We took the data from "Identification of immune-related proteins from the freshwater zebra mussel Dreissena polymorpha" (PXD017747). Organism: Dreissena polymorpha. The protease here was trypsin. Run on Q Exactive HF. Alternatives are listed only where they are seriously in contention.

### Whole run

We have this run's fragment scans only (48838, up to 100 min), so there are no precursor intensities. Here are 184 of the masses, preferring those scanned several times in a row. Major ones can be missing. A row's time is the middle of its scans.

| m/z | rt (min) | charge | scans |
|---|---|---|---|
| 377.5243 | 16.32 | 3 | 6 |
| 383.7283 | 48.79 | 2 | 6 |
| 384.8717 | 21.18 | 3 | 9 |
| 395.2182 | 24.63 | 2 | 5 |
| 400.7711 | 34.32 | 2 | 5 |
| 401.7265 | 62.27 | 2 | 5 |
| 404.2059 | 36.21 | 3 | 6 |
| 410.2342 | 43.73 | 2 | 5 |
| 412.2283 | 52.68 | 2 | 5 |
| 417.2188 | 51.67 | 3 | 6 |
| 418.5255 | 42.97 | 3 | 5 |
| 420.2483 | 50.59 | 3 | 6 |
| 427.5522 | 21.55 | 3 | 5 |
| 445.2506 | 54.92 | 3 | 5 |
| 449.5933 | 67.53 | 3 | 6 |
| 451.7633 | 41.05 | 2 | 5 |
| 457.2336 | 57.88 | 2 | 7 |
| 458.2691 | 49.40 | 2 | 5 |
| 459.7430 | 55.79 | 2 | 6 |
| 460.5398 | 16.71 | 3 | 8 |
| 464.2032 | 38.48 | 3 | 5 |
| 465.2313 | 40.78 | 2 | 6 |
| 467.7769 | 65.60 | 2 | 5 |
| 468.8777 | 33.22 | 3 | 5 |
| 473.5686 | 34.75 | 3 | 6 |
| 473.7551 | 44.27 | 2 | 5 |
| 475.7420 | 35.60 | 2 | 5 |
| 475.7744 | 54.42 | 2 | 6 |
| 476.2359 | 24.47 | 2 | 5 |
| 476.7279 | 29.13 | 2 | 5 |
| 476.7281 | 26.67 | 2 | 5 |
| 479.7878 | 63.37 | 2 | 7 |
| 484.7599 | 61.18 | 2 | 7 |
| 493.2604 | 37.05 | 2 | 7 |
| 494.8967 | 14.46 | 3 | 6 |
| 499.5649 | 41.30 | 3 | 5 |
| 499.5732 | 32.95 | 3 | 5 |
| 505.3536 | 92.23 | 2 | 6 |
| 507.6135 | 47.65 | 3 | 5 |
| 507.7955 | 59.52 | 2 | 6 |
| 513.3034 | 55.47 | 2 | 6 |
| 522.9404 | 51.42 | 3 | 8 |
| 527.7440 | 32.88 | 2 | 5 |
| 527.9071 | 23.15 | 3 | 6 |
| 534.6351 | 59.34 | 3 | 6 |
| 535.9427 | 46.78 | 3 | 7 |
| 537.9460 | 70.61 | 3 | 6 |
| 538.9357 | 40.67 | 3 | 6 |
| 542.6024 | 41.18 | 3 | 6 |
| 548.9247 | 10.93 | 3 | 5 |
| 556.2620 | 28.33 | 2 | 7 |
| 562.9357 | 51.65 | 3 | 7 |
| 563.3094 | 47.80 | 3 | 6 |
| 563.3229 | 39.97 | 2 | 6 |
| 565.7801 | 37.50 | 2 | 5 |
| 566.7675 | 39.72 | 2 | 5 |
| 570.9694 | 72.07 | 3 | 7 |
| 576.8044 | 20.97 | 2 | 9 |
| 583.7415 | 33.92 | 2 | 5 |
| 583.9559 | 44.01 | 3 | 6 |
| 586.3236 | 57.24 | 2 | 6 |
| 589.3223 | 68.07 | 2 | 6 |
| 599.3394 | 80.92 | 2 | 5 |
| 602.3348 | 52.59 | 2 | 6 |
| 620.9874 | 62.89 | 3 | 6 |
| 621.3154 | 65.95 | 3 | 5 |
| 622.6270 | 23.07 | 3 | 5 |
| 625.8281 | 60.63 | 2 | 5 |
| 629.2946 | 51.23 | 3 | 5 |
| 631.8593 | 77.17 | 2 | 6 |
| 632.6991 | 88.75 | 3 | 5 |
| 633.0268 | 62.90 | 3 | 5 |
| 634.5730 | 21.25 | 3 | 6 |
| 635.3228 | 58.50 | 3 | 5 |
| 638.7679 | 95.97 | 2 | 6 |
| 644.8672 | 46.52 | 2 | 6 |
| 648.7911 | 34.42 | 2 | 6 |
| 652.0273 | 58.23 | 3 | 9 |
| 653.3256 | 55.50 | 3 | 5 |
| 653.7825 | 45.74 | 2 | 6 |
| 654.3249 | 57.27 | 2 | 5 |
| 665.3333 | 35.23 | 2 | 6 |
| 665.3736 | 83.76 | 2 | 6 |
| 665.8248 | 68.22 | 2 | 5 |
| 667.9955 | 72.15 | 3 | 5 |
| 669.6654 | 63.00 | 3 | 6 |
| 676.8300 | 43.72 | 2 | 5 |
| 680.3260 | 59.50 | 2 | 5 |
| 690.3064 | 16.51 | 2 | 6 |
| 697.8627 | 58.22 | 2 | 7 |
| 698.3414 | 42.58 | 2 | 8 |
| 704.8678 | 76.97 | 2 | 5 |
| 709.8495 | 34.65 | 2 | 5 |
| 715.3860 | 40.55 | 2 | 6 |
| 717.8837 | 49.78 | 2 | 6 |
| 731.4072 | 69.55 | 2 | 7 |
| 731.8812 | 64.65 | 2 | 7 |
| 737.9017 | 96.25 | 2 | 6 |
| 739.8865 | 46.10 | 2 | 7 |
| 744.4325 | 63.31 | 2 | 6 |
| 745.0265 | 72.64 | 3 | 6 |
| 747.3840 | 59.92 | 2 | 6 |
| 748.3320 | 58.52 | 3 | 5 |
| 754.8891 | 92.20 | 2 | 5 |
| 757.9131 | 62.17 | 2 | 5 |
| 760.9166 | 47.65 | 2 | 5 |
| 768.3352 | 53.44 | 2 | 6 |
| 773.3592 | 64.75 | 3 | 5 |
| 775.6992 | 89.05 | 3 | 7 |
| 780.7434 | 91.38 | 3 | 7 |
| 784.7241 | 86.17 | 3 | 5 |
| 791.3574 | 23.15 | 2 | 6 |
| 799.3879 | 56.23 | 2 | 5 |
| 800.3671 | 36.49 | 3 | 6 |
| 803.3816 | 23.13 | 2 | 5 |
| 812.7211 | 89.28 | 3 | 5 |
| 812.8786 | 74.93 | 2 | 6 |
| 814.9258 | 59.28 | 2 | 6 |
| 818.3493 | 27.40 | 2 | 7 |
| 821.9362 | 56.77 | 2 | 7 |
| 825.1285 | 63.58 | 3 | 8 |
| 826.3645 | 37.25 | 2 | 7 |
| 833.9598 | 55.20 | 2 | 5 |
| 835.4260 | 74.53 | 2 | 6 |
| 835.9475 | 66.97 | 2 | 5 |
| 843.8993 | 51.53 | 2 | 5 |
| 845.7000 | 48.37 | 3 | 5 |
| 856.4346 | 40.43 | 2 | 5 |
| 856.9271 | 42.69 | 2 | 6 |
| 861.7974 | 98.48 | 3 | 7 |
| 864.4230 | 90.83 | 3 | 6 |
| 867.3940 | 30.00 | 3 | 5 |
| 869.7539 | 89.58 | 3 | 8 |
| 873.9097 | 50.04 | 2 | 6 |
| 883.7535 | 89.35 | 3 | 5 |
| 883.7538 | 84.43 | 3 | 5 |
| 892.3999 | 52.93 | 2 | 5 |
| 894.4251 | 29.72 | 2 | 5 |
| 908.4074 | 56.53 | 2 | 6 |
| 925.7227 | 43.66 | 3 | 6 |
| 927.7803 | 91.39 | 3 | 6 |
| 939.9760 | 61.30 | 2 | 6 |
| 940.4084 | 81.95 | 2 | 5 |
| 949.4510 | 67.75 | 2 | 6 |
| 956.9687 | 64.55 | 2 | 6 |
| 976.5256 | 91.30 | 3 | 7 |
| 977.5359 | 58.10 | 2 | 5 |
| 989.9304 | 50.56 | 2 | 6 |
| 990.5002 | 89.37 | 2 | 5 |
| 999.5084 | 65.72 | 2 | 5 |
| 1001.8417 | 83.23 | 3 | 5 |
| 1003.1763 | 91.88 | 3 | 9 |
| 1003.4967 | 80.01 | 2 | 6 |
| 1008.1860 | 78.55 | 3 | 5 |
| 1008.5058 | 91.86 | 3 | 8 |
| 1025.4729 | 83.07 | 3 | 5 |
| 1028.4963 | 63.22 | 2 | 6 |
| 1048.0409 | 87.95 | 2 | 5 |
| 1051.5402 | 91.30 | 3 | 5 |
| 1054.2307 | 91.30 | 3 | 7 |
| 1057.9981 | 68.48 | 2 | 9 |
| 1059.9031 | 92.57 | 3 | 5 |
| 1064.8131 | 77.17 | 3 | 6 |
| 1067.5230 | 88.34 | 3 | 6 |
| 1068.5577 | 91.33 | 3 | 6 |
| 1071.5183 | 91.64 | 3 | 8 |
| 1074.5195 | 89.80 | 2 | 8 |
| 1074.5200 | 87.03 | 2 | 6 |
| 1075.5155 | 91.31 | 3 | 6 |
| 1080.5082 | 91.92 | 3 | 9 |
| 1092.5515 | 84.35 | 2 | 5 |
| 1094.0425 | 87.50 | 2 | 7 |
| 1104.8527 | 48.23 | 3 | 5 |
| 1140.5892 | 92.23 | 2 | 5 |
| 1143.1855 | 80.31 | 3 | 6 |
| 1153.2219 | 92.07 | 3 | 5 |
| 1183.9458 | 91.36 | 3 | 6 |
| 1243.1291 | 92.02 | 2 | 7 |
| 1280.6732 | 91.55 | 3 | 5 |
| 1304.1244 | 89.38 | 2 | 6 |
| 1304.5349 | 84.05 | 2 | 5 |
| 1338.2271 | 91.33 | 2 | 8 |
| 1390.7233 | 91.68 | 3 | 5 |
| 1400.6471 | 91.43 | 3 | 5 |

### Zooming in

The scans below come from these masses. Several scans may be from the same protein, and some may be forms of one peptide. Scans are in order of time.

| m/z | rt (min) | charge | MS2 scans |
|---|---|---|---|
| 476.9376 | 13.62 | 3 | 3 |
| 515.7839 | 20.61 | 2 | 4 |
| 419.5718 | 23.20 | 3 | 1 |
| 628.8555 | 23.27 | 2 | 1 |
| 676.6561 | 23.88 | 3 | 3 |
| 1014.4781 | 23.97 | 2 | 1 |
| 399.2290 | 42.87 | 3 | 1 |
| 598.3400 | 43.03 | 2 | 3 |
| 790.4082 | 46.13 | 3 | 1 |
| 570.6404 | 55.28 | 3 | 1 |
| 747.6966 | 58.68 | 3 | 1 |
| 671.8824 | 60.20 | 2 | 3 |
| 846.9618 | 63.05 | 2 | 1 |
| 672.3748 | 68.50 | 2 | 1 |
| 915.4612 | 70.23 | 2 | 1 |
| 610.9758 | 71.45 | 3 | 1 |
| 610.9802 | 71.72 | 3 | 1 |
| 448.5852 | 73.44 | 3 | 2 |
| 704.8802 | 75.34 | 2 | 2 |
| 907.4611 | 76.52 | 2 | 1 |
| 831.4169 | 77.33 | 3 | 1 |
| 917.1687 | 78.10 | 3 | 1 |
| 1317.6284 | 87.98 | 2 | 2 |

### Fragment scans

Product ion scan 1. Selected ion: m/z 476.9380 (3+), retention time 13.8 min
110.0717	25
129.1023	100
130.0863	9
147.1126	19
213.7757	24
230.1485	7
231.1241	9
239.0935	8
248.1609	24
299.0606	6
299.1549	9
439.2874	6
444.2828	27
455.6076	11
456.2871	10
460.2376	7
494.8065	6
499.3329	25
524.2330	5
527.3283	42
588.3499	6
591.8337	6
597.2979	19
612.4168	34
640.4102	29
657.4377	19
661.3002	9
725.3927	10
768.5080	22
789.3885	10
Interpretation: RLVSAIKHM(ox)ETK (0.99)
Ion assignments: imm H (110.0717); y1-H2O (129.1023); y1-NH3 (130.0863); y1 (147.1126); y2-H2O (230.1485); y2 (248.1609); b8-H2O^2 (444.2828); b4 (456.2871); y4-CH4SO (460.2376); a5 (499.3329); y4 (524.2330); b5 (527.3283); y5-CH4SO (597.2979); a6 (612.4168); b6 (640.4102); y5 (661.3002); y6-CH4SO (725.3927); b7 (768.5080); y6 (789.3885)

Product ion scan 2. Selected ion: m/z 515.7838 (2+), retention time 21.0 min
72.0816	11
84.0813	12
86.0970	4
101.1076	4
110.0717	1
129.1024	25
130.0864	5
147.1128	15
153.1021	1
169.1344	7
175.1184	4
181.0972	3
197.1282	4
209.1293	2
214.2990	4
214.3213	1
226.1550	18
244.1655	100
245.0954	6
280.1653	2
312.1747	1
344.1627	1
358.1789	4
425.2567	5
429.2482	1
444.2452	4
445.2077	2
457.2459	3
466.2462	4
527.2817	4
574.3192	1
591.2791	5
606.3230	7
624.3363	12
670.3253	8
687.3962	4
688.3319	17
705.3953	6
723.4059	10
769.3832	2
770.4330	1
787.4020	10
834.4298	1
Interpretation: VPM(ox)LSKDPK (0.99)
Ion assignments: imm V (72.0816); imm K-NH3 (84.0813); imm L/I (86.0970); imm K (101.1076); y1-H2O (129.1024); y1-NH3 (130.0864); y1 (147.1128); a2 (169.1344); b2 (197.1282); y2-H2O (226.1550); y2 (244.1655); PM(ox) internal (245.0954); b3-CH4SO (280.1653); b3 (344.1627); PM(ox)L internal (358.1789); LSKD internal (444.2452); PM(ox)LS internal (445.2077); b4 (457.2459); y8^2 (466.2462); y5 (574.3192); y6 (687.3962); PM(ox)LSKD internal (688.3319); b7-CH4SO (723.4059); b7-H2O (769.3832); b7 (787.4020); y7 (834.4298)

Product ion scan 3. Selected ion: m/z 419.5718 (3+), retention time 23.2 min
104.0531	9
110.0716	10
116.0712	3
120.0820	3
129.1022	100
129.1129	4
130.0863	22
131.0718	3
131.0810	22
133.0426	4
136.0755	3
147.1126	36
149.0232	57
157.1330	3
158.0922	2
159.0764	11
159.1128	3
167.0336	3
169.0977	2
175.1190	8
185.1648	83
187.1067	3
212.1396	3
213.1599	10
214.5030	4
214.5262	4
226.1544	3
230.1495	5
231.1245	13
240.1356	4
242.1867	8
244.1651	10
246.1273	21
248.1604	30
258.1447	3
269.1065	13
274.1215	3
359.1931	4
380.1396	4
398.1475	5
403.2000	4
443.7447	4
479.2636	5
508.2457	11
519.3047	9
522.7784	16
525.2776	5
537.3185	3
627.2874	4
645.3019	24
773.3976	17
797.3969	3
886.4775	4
Interpretation: LVSAIKHMETK (0.99)
Ion assignments: imm M (104.0531); imm H (110.0716); y2-NH3^2 (116.0712); y1-H2O (129.1022); y1-NH3 (130.0863); SA-CO internal (131.0810); y1 (147.1126); SA internal (159.0764); VS-CO internal (159.1128); VS-H2O internal (169.0977); a2 (185.1648); VS internal (187.1067); b2 (213.1599); y2-H2O (230.1495); VSA-H2O internal (240.1356); IK internal (242.1867); y2 (248.1604); VSA internal (258.1447); HM internal (269.1065); y3-H2O (359.1931); HME-H2O internal (380.1396); HME internal (398.1475); y7^2 (443.7447); y8^2 (479.2636); y4 (508.2457); y9^2 (522.7784); y5-H2O (627.2874); y5 (645.3019); y6 (773.3976); y7 (886.4775)

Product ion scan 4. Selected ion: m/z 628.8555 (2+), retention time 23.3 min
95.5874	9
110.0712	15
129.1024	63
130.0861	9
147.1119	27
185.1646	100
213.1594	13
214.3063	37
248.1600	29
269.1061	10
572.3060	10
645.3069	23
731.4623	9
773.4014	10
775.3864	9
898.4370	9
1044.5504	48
Same neutral mass as scan 3, in a different charge state and at about the same time. Recurring here: scan 3's b2, y1, y2, y5 and y6.
Interpretation: LVSAIKHMETK (0.99)
Ion assignments: imm H (110.0712); y1-H2O (129.1024); y1-NH3 (130.0861); y1 (147.1119); a2 (185.1646); b2 (213.1594); y2 (248.1600); HM internal (269.1061); y10^2 (572.3060); y5 (645.3069); b7-H2O (731.4623); y6 (773.4014); y9 (1044.5504)

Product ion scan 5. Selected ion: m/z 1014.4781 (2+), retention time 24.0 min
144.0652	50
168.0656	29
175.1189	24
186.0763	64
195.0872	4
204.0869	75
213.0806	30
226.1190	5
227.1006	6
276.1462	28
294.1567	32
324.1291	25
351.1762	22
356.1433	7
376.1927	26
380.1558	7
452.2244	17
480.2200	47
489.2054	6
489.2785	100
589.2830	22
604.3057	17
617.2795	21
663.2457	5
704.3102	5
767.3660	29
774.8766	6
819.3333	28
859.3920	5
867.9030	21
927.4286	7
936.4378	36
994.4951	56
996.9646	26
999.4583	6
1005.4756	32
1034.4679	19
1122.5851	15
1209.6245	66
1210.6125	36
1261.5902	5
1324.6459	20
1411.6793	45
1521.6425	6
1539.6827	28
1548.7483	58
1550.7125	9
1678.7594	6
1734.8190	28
Interpretation: GVHGEHSDSKGGIYDISNR (0.99)
Ion assignments: y1 (175.1189); HG internal (195.0872); b3-H2O (276.1462); b3 (294.1567); HGE internal (324.1291); b4 (351.1762); y3 (376.1927); a5 (452.2244); b5 (480.2200); y4 (489.2785); a6 (589.2830); y5 (604.3057); b6 (617.2795); b7 (704.3102); y6 (767.3660); y14^2 (774.8766); b8 (819.3333); y16-NH3^2 (859.3920); y16^2 (867.9030); b18^2 (927.4286); y17^2 (936.4378); y9 (994.4951); precursor-H2O^2 (1005.4756); b10 (1034.4679); y10 (1122.5851); y11 (1209.6245); b13 (1261.5902); y12 (1324.6459); y13 (1411.6793); b15 (1539.6827); y14 (1548.7483); y16 (1734.8190)

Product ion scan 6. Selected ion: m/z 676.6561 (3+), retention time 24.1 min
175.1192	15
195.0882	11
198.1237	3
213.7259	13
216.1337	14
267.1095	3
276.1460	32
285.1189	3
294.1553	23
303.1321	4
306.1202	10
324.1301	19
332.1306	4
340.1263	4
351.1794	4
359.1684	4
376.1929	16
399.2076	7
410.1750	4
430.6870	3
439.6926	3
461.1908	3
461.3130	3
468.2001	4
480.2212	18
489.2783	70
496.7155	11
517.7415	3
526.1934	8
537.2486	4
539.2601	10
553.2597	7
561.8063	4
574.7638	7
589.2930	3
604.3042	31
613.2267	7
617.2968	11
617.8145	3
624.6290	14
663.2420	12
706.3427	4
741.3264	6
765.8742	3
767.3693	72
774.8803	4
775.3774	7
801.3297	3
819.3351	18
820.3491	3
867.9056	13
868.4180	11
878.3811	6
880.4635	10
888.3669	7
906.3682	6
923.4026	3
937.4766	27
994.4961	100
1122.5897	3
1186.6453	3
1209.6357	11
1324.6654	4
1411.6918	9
Same neutral mass as scan 5, in a different charge state and at about the same time. The peaks in common include that scan's y6, y9, y10, y11, y12, y13, y14^2 and y16^2.
Interpretation: GVHGEHSDSKGGIYDISNR (0.99)
Ion assignments: y1 (175.1192); HG internal (195.0882); SK-H2O internal (198.1237); SK internal (216.1337); EH internal (267.1095); b3-H2O (276.1460); b3 (294.1553); HGE-H2O internal (306.1202); HGE internal (324.1301); HSD internal (340.1263); b4 (351.1794); y3-NH3 (359.1684); y3 (376.1929); b8^2 (410.1750); HGEH internal (461.1908); b5 (480.2212); y4 (489.2783); b10^2 (517.7415); b11-H2O^2 (537.2486); y10^2 (561.8063); b12^2 (574.7638); y5 (604.3042); y17^3 (624.6290); y13^2 (706.3427); y14-H2O^2 (765.8742); y6 (767.3693); y14^2 (774.8803); y14^2 iso1 (775.3774); b8-H2O (801.3297); b8 (819.3351); y16^2 (867.9056); a9 (878.3811); y7 (880.4635); b9-H2O (888.3669); b9 (906.3682); y8 (937.4766); y9 (994.4961); y10 (1122.5897); y11 (1209.6357); y12 (1324.6654); y13 (1411.6918)

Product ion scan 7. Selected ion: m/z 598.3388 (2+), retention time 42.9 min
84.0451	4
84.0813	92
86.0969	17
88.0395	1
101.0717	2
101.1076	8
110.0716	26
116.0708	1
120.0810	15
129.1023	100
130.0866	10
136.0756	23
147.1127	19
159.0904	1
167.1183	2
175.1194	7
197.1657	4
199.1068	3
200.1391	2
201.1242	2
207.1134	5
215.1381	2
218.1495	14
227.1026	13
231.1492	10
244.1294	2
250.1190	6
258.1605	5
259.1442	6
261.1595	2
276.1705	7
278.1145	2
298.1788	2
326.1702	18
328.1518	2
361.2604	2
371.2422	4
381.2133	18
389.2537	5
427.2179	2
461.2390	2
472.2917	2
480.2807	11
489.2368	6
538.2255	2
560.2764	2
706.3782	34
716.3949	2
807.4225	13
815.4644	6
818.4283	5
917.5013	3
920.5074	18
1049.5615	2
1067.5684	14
Interpretation: KFLTPEVYAK (0.99)
Ion assignments: imm E-H2O (84.0451); imm K-NH3 (84.0813); imm L/I (86.0969); a1 (101.1076); imm F (120.0810); y1-H2O (129.1023); y1-NH3 (130.0866); imm Y (136.0756); y1 (147.1127); TP internal (199.1068); y2-H2O (200.1391); y2-NH3 (201.1242); LT internal (215.1381); y2 (218.1495); PE internal (227.1026); b2-H2O (258.1605); b2-NH3 (259.1442); FL internal (261.1595); b2 (276.1705); PEV internal (326.1702); TPE internal (328.1518); a3 (361.2604); b3-H2O (371.2422); y3 (381.2133); b3 (389.2537); TPEV internal (427.2179); b4-H2O (472.2917); y4 (480.2807); PEVY internal (489.2368); y6 (706.3782); b6 (716.3949); y7 (807.4225); b7 (815.4644); y8 (920.5074); b9 (1049.5615); y9 (1067.5684)

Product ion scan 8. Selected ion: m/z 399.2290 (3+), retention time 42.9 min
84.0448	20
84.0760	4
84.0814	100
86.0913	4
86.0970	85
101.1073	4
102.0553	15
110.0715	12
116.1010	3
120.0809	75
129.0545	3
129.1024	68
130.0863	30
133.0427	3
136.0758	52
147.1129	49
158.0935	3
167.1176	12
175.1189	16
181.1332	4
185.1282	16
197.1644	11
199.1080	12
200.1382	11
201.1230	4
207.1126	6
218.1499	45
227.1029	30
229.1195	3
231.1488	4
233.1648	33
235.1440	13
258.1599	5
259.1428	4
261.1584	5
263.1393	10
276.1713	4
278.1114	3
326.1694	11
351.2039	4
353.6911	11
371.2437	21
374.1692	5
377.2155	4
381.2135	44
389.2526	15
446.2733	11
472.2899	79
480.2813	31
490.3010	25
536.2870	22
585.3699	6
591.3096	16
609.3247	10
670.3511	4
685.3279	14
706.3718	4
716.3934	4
Same neutral mass as scan 7, in a different charge state and at about the same time. Recurring here: that scan's b2, b3, b6, y1, y2, y3, y4 and y6.
Interpretation: KFLTPEVYAK (0.99)
Ion assignments: imm E-H2O (84.0448); imm K-NH3 (84.0814); imm L/I (86.0970); a1 (101.1073); imm E (102.0553); imm F (120.0809); y1-H2O (129.1024); y1-NH3 (130.0863); imm Y (136.0758); y1 (147.1129); TP internal (199.1080); y2-H2O (200.1382); y2-NH3 (201.1230); y2 (218.1499); PE internal (227.1029); EV internal (229.1195); FL-CO internal (233.1648); VY-CO internal (235.1440); b2-H2O (258.1599); b2-NH3 (259.1428); FL internal (261.1584); VY internal (263.1393); b2 (276.1713); PEV internal (326.1694); y6^2 (353.6911); b3-H2O (371.2437); y3 (381.2135); b3 (389.2526); b4-H2O (472.2899); y4 (480.2813); b4 (490.3010); y5-H2O (591.3096); y5 (609.3247); y6 (706.3718); b6 (716.3934)

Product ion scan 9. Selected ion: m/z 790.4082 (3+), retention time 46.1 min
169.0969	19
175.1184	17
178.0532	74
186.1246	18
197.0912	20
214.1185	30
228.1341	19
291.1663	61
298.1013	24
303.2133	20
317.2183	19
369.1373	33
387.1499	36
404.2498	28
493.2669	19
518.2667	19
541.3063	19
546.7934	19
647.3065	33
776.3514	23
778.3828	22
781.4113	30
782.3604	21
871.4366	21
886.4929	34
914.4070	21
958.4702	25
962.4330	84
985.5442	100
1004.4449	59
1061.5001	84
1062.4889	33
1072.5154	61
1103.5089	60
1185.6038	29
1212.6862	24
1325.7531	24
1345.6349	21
Interpretation: KTSLNGTLAHC(cam)INSGC(cam)LHLGSK via the M+1 peak (0.85); other (0.15)
Ion assignments: y3 (291.1663); y4 (404.2498); y5 (541.3063); y8 (871.4366); b9 (886.4929); y9 (958.4702); y20-NH3^2 (1061.5001); y10 (1072.5154); y11 (1185.6038); y12 (1345.6349)

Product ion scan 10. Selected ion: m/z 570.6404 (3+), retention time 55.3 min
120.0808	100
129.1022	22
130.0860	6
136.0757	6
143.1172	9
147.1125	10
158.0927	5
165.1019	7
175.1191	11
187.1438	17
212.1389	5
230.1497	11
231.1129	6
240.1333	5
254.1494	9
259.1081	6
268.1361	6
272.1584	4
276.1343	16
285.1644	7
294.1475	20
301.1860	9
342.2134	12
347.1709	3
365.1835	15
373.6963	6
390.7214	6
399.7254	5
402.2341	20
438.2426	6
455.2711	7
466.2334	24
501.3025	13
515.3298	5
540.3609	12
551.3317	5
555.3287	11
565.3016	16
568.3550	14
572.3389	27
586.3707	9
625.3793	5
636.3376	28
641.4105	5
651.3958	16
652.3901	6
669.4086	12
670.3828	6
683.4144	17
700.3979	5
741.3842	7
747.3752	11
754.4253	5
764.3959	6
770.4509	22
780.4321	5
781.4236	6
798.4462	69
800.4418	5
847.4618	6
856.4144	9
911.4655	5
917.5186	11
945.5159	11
Interpretation: QRLGLTEFQAVTAM(ox)K via the M+1 peak (0.99)
Ion assignments: imm F (120.0808); y1-H2O (129.1022); y1-NH3 (130.0860); y1 (147.1125); y2-CH4SO (230.1497); GLT-H2O internal (254.1494); GLT internal (272.1584); FQ internal (276.1343); b2 (285.1644); y2 (294.1475); y3-CH4SO (301.1860); FQA internal (347.1709); y3 (365.1835); y7-H2O^2 (373.6963); b7-H2O^2 (390.7214); b7^2 (399.7254); y4-CH4SO (402.2341); b4-NH3 (438.2426); b4 (455.2711); y4 (466.2334); y5-CH4SO (501.3025); a5 (540.3609); b5-NH3 (551.3317); y5 (565.3016); b5 (568.3550); y6-CH4SO (572.3389); y6 (636.3376); a6 (641.4105); b6-H2O (651.3958); b6 (669.4086); y7-CH4SO (700.3979); y7-NH3 (747.3752); y7 (764.3959); a7 (770.4509); b7-H2O (780.4321); b7-NH3 (781.4236); b7 (798.4462); y8-CH4SO (847.4618); y8 (911.4655); a8 (917.5186); b8 (945.5159)

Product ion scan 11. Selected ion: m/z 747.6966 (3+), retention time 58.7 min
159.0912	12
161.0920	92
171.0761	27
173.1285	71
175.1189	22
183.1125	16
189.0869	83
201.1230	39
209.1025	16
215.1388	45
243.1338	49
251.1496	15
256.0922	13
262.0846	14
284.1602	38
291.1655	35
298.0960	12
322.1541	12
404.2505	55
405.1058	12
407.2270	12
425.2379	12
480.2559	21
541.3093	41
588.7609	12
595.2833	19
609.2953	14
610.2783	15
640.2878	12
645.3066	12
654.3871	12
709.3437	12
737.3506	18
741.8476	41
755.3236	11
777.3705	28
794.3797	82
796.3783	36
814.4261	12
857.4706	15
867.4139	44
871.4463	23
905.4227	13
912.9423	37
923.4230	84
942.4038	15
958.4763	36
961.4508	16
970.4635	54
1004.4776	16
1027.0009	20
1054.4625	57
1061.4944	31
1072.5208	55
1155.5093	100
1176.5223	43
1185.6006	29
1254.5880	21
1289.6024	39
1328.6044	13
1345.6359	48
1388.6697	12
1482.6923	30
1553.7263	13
Interpretation: TSLN(deam)GTLAHC(cam)INSGC(cam)LHLGSK (0.99)
Ion assignments: a2 (161.0920); b2-H2O (171.0761); SL-CO internal (173.1285); SL-H2O internal (183.1125); b2 (189.0869); SL internal (201.1230); AH internal (209.1025); TL internal (215.1388); LH internal (251.1496); b3-H2O (284.1602); y3 (291.1655); HC(cam) internal (298.0960); y4 (404.2505); y5 (541.3093); y6 (654.3871); y13^2 (741.8476); y14^2 (777.3705); y7 (814.4261); y8 (871.4463); y17^2 (912.9423); y9 (958.4763); y18-H2O^2 (961.4508); y18^2 (970.4635); b19^2 (1004.4776); y19^2 (1027.0009); y10 (1072.5208); y11 (1185.6006); y12-NH3 (1328.6044); y12 (1345.6359); y13 (1482.6923); y14 (1553.7263)

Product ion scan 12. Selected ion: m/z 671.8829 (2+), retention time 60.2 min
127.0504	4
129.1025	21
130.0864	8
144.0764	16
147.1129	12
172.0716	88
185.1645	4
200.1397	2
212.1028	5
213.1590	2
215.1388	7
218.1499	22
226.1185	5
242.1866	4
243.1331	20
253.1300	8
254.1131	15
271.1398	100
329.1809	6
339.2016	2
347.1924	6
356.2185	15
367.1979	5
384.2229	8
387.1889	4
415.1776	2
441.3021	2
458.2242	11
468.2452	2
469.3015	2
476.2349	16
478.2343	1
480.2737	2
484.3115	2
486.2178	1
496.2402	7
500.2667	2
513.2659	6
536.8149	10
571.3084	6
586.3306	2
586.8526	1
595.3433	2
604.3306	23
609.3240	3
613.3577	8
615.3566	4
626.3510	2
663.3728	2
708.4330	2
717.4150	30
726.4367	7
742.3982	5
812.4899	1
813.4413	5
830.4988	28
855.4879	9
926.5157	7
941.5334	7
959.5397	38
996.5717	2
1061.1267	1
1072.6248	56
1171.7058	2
Interpretation: NGVLEIIKEEAK (0.99)
Ion assignments: y1-H2O (129.1025); y1-NH3 (130.0864); a2 (144.0764); y1 (147.1129); b2 (172.0716); VL-CO internal (185.1645); y2-H2O (200.1397); VL internal (213.1590); LE-CO internal (215.1388); y2 (218.1499); IK internal (242.1866); LE internal (243.1331); b3-H2O (253.1300); b3-NH3 (254.1131); b3 (271.1398); y3-H2O (329.1809); y3 (347.1924); LEI internal (356.2185); b4-NH3 (367.1979); b4 (384.2229); KEE internal (387.1889); y4-H2O (458.2242); LEII internal (469.3015); y4 (476.2349); y8^2 (480.2737); EIIK internal (484.3115); b5-NH3 (496.2402); b5 (513.2659); y9^2 (536.8149); y5 (604.3306); b6-NH3 (609.3240); b6 (626.3510); precursor-NH3^2 (663.3728); y6 (717.4150); y7-H2O (812.4899); y7 (830.4988); y8-H2O (941.5334); y8 (959.5397); b9 (996.5717); y9 (1072.6248)

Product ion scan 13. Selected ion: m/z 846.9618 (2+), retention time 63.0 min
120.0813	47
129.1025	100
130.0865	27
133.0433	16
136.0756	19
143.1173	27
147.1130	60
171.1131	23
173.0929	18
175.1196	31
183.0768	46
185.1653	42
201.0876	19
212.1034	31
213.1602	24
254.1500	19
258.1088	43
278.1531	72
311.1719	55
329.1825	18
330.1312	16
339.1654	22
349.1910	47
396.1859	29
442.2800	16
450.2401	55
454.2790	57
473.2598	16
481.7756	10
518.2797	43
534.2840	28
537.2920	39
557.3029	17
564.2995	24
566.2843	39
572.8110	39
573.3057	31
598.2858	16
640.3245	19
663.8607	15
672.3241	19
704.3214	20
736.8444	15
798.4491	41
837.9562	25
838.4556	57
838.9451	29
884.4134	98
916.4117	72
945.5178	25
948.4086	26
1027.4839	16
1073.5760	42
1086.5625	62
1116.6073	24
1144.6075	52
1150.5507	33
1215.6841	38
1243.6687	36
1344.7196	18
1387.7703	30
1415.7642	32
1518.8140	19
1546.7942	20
Interpretation: QRLGLTEFQAVTAMK (0.99)
Ion assignments: imm F (120.0813); y1-H2O (129.1025); y1-NH3 (130.0865); y1 (147.1130); y2 (278.1531); y3 (349.1910); y4 (450.2401); b8^2 (473.2598); b9^2 (537.2920); b10-NH3^2 (564.2995); b10^2 (572.8110); b12-H2O^2 (663.8607); b7 (798.4491); precursor-H2O^2 (837.9562); precursor-NH3^2 (838.4556); b8 (945.5178); b9 (1073.5760); b10 (1144.6075); a11 (1215.6841); b11 (1243.6687); b12 (1344.7196); a13 (1387.7703); b13 (1415.7642); a14 (1518.8140); b14 (1546.7942)

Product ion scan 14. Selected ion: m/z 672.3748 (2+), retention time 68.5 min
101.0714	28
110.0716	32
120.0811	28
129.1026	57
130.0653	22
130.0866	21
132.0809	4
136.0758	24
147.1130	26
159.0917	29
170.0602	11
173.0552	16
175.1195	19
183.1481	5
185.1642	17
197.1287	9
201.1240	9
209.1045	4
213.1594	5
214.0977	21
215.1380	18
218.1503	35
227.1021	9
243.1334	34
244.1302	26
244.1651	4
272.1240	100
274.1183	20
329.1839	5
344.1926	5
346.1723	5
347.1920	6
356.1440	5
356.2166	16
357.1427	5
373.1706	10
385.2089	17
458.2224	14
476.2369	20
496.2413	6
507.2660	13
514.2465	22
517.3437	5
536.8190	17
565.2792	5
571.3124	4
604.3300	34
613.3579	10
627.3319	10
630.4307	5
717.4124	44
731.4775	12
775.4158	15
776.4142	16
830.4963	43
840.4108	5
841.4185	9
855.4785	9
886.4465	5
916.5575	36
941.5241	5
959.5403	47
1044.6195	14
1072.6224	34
Compared with scan 12, the neutral mass is about 0.98 Da heavier. Recurring here: scan 12's y3, y4, y5, y6, y7, y8, y9 and y9^2. Shifted by that mass: scan 12's b2 to 173.0552, b3 to 272.1240, b4 to 385.2089, b5 to 514.2465, b6 to 627.3319.
Interpretation: N(deam)GVLEIIKEEAK (0.99)
Ion assignments: y1-H2O (129.1026); y1-NH3 (130.0866); y1 (147.1130); b2 (173.0552); VL-CO internal (185.1642); y2-NH3 (201.1240); VL internal (213.1594); LE-CO internal (215.1380); y2 (218.1503); LE internal (243.1334); a3 (244.1302); b3 (272.1240); y3-H2O (329.1839); y3 (347.1920); LEI internal (356.2166); b4 (385.2089); y4-H2O (458.2224); y4 (476.2369); b5-H2O (496.2413); b5 (514.2465); y9^2 (536.8190); y5 (604.3300); b6 (627.3319); y6 (717.4124); y7 (830.4963); y8-H2O (941.5241); y8 (959.5403); y9 (1072.6224)

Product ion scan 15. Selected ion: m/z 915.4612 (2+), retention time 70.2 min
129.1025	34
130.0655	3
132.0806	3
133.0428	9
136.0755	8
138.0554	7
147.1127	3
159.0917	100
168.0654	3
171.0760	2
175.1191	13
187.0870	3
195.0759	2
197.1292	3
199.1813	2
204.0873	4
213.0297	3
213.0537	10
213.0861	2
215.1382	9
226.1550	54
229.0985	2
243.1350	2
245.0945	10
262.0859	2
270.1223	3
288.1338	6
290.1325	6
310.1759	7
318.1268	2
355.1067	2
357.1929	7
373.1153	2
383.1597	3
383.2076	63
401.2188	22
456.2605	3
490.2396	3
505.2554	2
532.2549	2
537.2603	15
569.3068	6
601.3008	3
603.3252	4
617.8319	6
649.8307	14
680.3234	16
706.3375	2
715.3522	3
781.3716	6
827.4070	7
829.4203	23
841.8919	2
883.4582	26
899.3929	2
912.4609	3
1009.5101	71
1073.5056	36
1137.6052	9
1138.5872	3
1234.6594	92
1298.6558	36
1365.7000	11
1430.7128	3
Interpretation: LTWMPKPM(ox)PELWER (0.99)
Ion assignments: imm W (159.0917); y1 (175.1191); b2-H2O (197.1292); b2 (215.1382); PK internal (226.1550); MP internal (229.0985); EL internal (243.1350); PM(ox) internal (245.0945); TW-H2O internal (270.1223); TW internal (288.1338); WM-CO internal (290.1325); WM internal (318.1268); MPK internal (357.1929); b3-H2O (383.2076); b3 (401.2188); y3 (490.2396); y8-CH4SO^2 (505.2554); b4 (532.2549); y8^2 (537.2603); y9-CH4SO^2 (569.3068); y9^2 (601.3008); y4 (603.3252); y10-CH4SO^2 (617.8319); y10^2 (649.8307); y11^2 (715.3522); y6 (829.4203); precursor-CH4SO^2 (883.4582); y7-CH4SO (912.4609); y8-CH4SO (1009.5101); y8 (1073.5056); y9-CH4SO (1137.6052); y10-CH4SO (1234.6594); y10 (1298.6558); y11-CH4SO (1365.7000)

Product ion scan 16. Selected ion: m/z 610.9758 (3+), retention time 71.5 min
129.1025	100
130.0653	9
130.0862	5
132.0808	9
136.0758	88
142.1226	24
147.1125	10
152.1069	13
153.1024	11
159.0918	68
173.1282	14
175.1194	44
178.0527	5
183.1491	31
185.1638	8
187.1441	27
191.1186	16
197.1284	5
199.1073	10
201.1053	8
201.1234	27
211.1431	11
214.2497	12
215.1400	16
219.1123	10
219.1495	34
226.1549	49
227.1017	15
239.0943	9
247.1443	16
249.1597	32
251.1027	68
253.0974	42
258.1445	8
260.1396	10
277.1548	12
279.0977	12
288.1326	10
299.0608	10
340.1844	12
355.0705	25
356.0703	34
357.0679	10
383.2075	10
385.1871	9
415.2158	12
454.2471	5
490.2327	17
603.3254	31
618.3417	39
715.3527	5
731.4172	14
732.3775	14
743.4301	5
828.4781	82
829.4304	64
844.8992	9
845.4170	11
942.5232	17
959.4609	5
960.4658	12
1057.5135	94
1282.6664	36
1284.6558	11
Interpretation: LTWM(ox)PKPMPELWER via the M+1 peak (0.99)
Ion assignments: imm W (159.0918); y1 (175.1194); a2 (187.1441); b2-H2O (197.1284); b2 (215.1400); b3-H2O (383.2075); y6^2 (415.2158); PKPM internal (454.2471); y3 (490.2327); y4 (603.3254); y11^2 (715.3527); y5 (732.3775); y6 (829.4304); y7 (960.4658); y8 (1057.5135); y10 (1282.6664)

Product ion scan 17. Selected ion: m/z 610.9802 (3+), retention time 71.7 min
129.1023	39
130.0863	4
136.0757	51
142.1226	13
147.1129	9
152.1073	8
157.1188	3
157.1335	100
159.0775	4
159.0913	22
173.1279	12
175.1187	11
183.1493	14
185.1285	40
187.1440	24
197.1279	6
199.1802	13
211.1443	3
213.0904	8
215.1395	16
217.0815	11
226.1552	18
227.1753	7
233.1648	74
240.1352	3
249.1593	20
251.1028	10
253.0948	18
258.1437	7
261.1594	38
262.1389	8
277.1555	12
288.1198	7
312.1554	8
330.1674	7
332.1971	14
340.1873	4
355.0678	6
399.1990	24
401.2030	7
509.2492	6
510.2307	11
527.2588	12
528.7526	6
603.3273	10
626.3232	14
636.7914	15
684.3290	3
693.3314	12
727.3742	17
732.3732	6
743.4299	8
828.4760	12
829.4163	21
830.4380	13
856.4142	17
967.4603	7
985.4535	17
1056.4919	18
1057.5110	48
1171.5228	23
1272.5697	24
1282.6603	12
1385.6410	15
Interpretation: LTWM(ox)PKPMPELWER via the M+1 peak (0.50); LTW(ox)MPKPMPELWER via the M+1 peak (0.40)
Ion assignments (best match): imm W (159.0913); y1 (175.1187); a2 (187.1440); b2-H2O (197.1279); b2 (215.1395); y4 (603.3273); y5 (732.3732); y6 (829.4163); y8 (1057.5110); y10 (1282.6603)

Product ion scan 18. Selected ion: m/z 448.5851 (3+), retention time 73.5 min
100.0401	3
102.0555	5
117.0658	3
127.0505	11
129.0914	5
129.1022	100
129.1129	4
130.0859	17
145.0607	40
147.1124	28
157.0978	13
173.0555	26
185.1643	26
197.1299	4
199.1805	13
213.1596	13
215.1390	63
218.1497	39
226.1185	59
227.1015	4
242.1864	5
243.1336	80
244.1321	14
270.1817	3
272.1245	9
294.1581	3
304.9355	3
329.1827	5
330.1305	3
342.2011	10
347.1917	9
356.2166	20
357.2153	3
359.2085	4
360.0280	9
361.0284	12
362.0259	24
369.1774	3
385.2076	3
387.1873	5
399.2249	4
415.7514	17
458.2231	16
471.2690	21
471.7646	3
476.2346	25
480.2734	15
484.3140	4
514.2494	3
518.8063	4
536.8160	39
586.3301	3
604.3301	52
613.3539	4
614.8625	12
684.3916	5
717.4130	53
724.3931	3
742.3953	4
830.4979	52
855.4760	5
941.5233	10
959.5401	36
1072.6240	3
The same neutral mass as scan 14, in a different charge state, but 5 min later. The peaks in common include that scan's y3, y4, y5, y6, y7, y8, y9 and y9^2.
Interpretation: N(deam)GVLEIIKEEAK (0.99)
Ion assignments: imm E (102.0555); y1-H2O (129.1022); y1-NH3 (130.0859); a2 (145.0607); y1 (147.1124); GV internal (157.0978); b2 (173.0555); VL-CO internal (185.1643); VL internal (213.1596); LE-CO internal (215.1390); y2 (218.1497); IK internal (242.1864); LE internal (243.1336); a3 (244.1321); GVL internal (270.1817); b3 (272.1245); y5-NH3^2 (294.1581); y3-H2O (329.1827); EEA internal (330.1305); VLE internal (342.2011); y3 (347.1917); LEI internal (356.2166); a4 (357.2153); y6^2 (359.2085); KEE-H2O internal (369.1774); b4 (385.2076); KEE internal (387.1873); GVLE internal (399.2249); y7^2 (415.7514); y4-H2O (458.2231); y8-H2O^2 (471.2690); y8-NH3^2 (471.7646); y4 (476.2346); y8^2 (480.2734); EIIK internal (484.3140); b5 (514.2494); y9^2 (536.8160); y5 (604.3301); y11^2 (614.8625); y6 (717.4130); y7 (830.4979); y8-H2O (941.5233); y8 (959.5401); y9 (1072.6240)

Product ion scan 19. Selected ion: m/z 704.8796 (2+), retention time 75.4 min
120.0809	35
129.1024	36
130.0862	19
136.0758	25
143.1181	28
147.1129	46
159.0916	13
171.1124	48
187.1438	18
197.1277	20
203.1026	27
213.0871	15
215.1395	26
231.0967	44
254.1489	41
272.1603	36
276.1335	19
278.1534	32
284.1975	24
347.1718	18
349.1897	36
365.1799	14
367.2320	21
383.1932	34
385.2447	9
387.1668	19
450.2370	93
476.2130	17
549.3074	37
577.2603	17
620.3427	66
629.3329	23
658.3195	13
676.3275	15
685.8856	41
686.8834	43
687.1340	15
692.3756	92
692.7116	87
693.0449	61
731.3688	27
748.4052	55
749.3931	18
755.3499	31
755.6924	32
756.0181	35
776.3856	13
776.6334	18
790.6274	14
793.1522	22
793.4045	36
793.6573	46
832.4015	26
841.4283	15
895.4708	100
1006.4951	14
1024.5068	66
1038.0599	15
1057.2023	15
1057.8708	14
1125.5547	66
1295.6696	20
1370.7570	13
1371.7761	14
Against scan 13, the neutral mass is about 284.16 Da lighter. The peaks in common include that scan's y1, y2, y3 and y4.
Interpretation: LGLTEFQAVTAMK (0.99)
Ion assignments: imm F (120.0809); y1-H2O (129.1024); y1-NH3 (130.0862); a2 (143.1181); y1 (147.1129); b2 (171.1124); LT-CO internal (187.1438); LT-H2O internal (197.1277); TE-CO internal (203.1026); TE-H2O internal (213.0871); LT internal (215.1395); TE internal (231.0967); GLT-H2O internal (254.1489); GLT internal (272.1603); FQ internal (276.1335); y2 (278.1534); b3 (284.1975); FQA internal (347.1718); y3 (349.1897); b4-H2O (367.2320); b4 (385.2447); y4 (450.2370); EFQA internal (476.2130); y5 (549.3074); y6 (620.3427); y7-NH3 (731.3688); y7 (748.4052); y8 (895.4708); y9-H2O (1006.4951); y9 (1024.5068); y10 (1125.5547); y12 (1295.6696)

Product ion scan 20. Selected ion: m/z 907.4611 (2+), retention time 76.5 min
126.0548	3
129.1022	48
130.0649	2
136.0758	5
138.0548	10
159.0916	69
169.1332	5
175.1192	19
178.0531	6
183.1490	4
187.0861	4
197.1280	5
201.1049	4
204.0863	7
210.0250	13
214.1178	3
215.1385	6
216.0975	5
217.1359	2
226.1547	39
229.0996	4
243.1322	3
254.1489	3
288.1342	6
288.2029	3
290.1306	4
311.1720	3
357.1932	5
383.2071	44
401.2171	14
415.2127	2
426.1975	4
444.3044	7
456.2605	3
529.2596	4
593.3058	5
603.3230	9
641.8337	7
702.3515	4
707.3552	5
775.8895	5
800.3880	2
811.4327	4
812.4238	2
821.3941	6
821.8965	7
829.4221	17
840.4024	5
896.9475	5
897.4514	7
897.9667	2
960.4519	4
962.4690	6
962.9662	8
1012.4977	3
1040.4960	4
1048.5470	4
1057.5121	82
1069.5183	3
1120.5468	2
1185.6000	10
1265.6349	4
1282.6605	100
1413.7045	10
Relative to scan 15, the neutral mass is about 16.00 Da lighter. The peaks in common include scan 15's b2, b3, y1, y4 and y6. Moved by the same mass, divided by the ion's charge: scan 15's y8 to 1057.5121, y8^2 to 529.2596, y9^2 to 593.3058, y10 to 1282.6605, y10^2 to 641.8337.
Interpretation: LTWMPKPMPELWER (0.99)
Ion assignments: imm W (159.0916); y1 (175.1192); b2-H2O (197.1280); MP-CO internal (201.1049); b2 (215.1385); PK internal (226.1547); MP internal (229.0996); EL internal (243.1322); TW internal (288.1342); MPK internal (357.1932); b3-H2O (383.2071); b3 (401.2171); y8^2 (529.2596); y9^2 (593.3058); y4 (603.3230); y10^2 (641.8337); y11^2 (707.3552); y12^2 (800.3880); y6 (829.4221); y7 (960.4519); y8-NH3 (1040.4960); y8 (1057.5121); y9 (1185.6000); y10-NH3 (1265.6349); y10 (1282.6605); y11 (1413.7045)

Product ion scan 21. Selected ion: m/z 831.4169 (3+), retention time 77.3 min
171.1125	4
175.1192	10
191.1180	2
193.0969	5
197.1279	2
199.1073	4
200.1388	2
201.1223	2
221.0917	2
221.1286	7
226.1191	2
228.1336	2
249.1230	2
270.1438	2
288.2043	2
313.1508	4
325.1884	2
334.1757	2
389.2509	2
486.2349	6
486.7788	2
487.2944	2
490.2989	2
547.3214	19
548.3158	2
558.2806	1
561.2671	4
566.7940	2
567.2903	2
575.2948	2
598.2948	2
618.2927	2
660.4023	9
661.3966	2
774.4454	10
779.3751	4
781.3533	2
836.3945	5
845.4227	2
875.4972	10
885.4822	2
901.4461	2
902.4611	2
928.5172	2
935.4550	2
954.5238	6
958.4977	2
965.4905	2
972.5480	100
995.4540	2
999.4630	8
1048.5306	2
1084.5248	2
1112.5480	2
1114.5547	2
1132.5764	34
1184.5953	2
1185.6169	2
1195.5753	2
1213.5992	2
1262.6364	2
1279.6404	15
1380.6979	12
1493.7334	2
Interpretation: FAKM(ox)DGLGYLTFC(cam)PTNLGTTLR (0.99)
Ion assignments: GL internal (171.1125); y1 (175.1192); a2 (191.1180); GY-CO internal (193.0969); PT internal (199.1073); AK internal (200.1388); GY internal (221.0917); TF-CO internal (221.1286); NL internal (228.1336); TF internal (249.1230); y2 (288.2043); PTN internal (313.1508); LGY internal (334.1757); y3 (389.2509); y9^2 (486.7788); y4 (490.2989); y5 (547.3214); y10-NH3^2 (558.2806); y10^2 (566.7940); y10^2 iso1 (567.2903); b11-H2O^2 (598.2948); y6 (660.4023); y7 (774.4454); b7 (779.3751); b8 (836.3945); y8 (875.4972); y9 (972.5480); b9 (999.4630); b10 (1112.5480); y10 (1132.5764); b11-H2O (1195.5753); b11 (1213.5992); y11 (1279.6404); y12 (1380.6979)

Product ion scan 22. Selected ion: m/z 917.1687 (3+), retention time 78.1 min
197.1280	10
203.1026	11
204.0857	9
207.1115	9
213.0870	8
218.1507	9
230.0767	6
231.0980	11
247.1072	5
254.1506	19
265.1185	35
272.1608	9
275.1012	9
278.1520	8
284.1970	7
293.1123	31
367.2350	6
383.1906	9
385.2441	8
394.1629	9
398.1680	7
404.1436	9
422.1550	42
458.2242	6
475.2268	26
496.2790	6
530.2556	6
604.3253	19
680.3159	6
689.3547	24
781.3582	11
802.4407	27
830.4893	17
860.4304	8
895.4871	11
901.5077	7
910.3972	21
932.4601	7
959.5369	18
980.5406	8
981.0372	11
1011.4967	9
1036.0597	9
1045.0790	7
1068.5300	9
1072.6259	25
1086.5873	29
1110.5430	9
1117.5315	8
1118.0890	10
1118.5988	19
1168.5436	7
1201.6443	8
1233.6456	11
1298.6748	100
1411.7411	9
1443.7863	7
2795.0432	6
Interpretation: LGLTEFQAVTAM(ox)KNGVLEIIKEEAK via the M+1 peak (0.45); LGLTEFQ(deam)AVTAM(ox)KNGVLEIIKEEAK (0.25); LGLTEFQAVTAM(ox)KN(deam)GVLEIIKEEAK (0.20)
Ion assignments (best match): y2 (218.1507); GLT-H2O internal (254.1506); GLT internal (272.1608); b3 (284.1970); b4-H2O (367.2350); b4 (385.2441); y4-H2O (458.2242); b5-H2O (496.2790); y5 (604.3253); y7 (830.4893); b17^2 (895.4871); b9 (959.5369); y18^2 (980.5406); y18^2 iso1 (981.0372); y19-NH3^2 (1036.0597); y9 (1072.6259); y20^2 (1118.0890); y20^2 iso1 (1118.5988); b22^2 (1201.6443)

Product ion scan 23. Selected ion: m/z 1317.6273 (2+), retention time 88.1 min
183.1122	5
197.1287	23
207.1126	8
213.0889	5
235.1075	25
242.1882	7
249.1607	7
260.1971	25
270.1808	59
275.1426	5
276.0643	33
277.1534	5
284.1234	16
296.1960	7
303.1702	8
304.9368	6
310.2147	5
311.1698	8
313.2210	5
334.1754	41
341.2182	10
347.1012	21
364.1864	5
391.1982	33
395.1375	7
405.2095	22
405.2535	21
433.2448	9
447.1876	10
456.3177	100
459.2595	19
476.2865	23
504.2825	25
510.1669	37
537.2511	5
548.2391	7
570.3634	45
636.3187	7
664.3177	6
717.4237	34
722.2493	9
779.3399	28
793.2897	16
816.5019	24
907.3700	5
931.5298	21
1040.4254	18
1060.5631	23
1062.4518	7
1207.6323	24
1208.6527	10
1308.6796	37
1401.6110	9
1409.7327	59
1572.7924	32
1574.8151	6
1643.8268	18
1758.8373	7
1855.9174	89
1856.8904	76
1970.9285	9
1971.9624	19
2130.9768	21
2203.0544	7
Interpretation: VGIYAC(cam)DPDAYTTFEDVFNPVIK (0.99)
Ion assignments: PV internal (197.1287); YA-CO internal (207.1126); DP internal (213.0889); YA internal (235.1075); a3 (242.1882); IY-CO internal (249.1607); y2 (260.1971); b3 (270.1808); C(cam)D internal (276.0643); IY internal (277.1534); PDA internal (284.1234); PVI internal (310.2147); NPV internal (311.1698); GIY internal (334.1754); AC(cam)D internal (347.1012); YAC(cam) internal (395.1375); b4 (433.2448); PDAY internal (447.1876); y4 (456.3177); a5 (476.2865); b5 (504.2825); YAC(cam)D internal (510.1669); PDAYT internal (548.2391); y5 (570.3634); a6 (636.3187); b6 (664.3177); y6 (717.4237); b7 (779.3399); y7 (816.5019); y8 (931.5298); y9 (1060.5631); b10 (1062.4518); y10 (1207.6323); y11 (1308.6796); y12 (1409.7327); y13 (1572.7924); y14 (1643.8268); y15 (1758.8373); y16 (1855.9174); y17 (1970.9285); y18 (2130.9768)

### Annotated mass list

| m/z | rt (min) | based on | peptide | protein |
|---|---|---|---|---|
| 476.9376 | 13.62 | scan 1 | RLVSAIKHM(ox)ETK | Arginine kinase (A0A9D4I1A3) |
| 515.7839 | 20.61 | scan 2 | VPM(ox)LSKDPK | Arginine kinase (A0A9D4I1A3) |
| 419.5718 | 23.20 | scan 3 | LVSAIKHMETK | Arginine kinase (A0A9D4I1A3) |
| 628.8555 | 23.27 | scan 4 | LVSAIKHMETK | Arginine kinase (A0A9D4I1A3) |
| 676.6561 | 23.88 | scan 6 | GVHGEHSDSKGGIYDISNR | Arginine kinase (A0A9D4I1A3) |
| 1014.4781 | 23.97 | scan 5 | GVHGEHSDSKGGIYDISNR | Arginine kinase (A0A9D4I1A3) |
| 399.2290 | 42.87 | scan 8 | KFLTPEVYAK | Arginine kinase (A0A9D4I1A3) |
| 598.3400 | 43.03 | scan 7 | KFLTPEVYAK | Arginine kinase (A0A9D4I1A3) |
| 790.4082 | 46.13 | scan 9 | KTSLNGTLAHC(cam)INSGC(cam)LHLGSK via the M+1 peak | Arginine kinase (A0A9D4I1A3) |
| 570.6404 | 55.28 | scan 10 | QRLGLTEFQAVTAM(ox)K via the M+1 peak | Arginine kinase (A0A9D4I1A3) |
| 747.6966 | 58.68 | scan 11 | TSLN(deam)GTLAHC(cam)INSGC(cam)LHLGSK | Arginine kinase (A0A9D4I1A3) |
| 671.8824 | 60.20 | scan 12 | NGVLEIIKEEAK | Arginine kinase (A0A9D4I1A3) |
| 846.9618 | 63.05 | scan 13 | QRLGLTEFQAVTAMK | Arginine kinase (A0A9D4I1A3) |
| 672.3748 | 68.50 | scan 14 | N(deam)GVLEIIKEEAK | Arginine kinase (A0A9D4I1A3) |
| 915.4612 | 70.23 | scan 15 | LTWMPKPM(ox)PELWER | Arginine kinase (A0A9D4I1A3) |
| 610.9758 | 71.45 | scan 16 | LTWM(ox)PKPMPELWER via the M+1 peak | Arginine kinase (A0A9D4I1A3) |
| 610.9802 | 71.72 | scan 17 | LTWM(ox)PKPMPELWER via the M+1 peak (site uncertain) | Arginine kinase (A0A9D4I1A3) |
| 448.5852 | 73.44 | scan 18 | N(deam)GVLEIIKEEAK | Arginine kinase (A0A9D4I1A3) |
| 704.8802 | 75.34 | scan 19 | LGLTEFQAVTAMK | Arginine kinase (A0A9D4I1A3) |
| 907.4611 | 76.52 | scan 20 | LTWMPKPMPELWER | Arginine kinase (A0A9D4I1A3) |
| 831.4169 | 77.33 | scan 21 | FAKM(ox)DGLGYLTFC(cam)PTNLGTTLR | Arginine kinase (A0A9D4I1A3) |
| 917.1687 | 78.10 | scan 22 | LGLTEFQAVTAM(ox)KNGVLEIIKEEAK via the M+1 peak (uncertain) | Arginine kinase (A0A9D4I1A3) |
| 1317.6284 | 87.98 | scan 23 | VGIYAC(cam)DPDAYTTFEDVFNPVIK | Arginine kinase (A0A9D4I1A3) |

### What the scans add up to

- Scans 1, 2, 3, 4, 5, 6, 7, 8, 9, 10, 11, 12, 13, 14, 15, 16, 17, 18, 19, 20, 21, 22 and 23: 14 peptides of Arginine kinase (DPMN_045310, A0A9D4I1A3). These scans cover residues 298-309, 312-333, 340-348, 363-422, 434-443 and 448-492 of its 765 residues.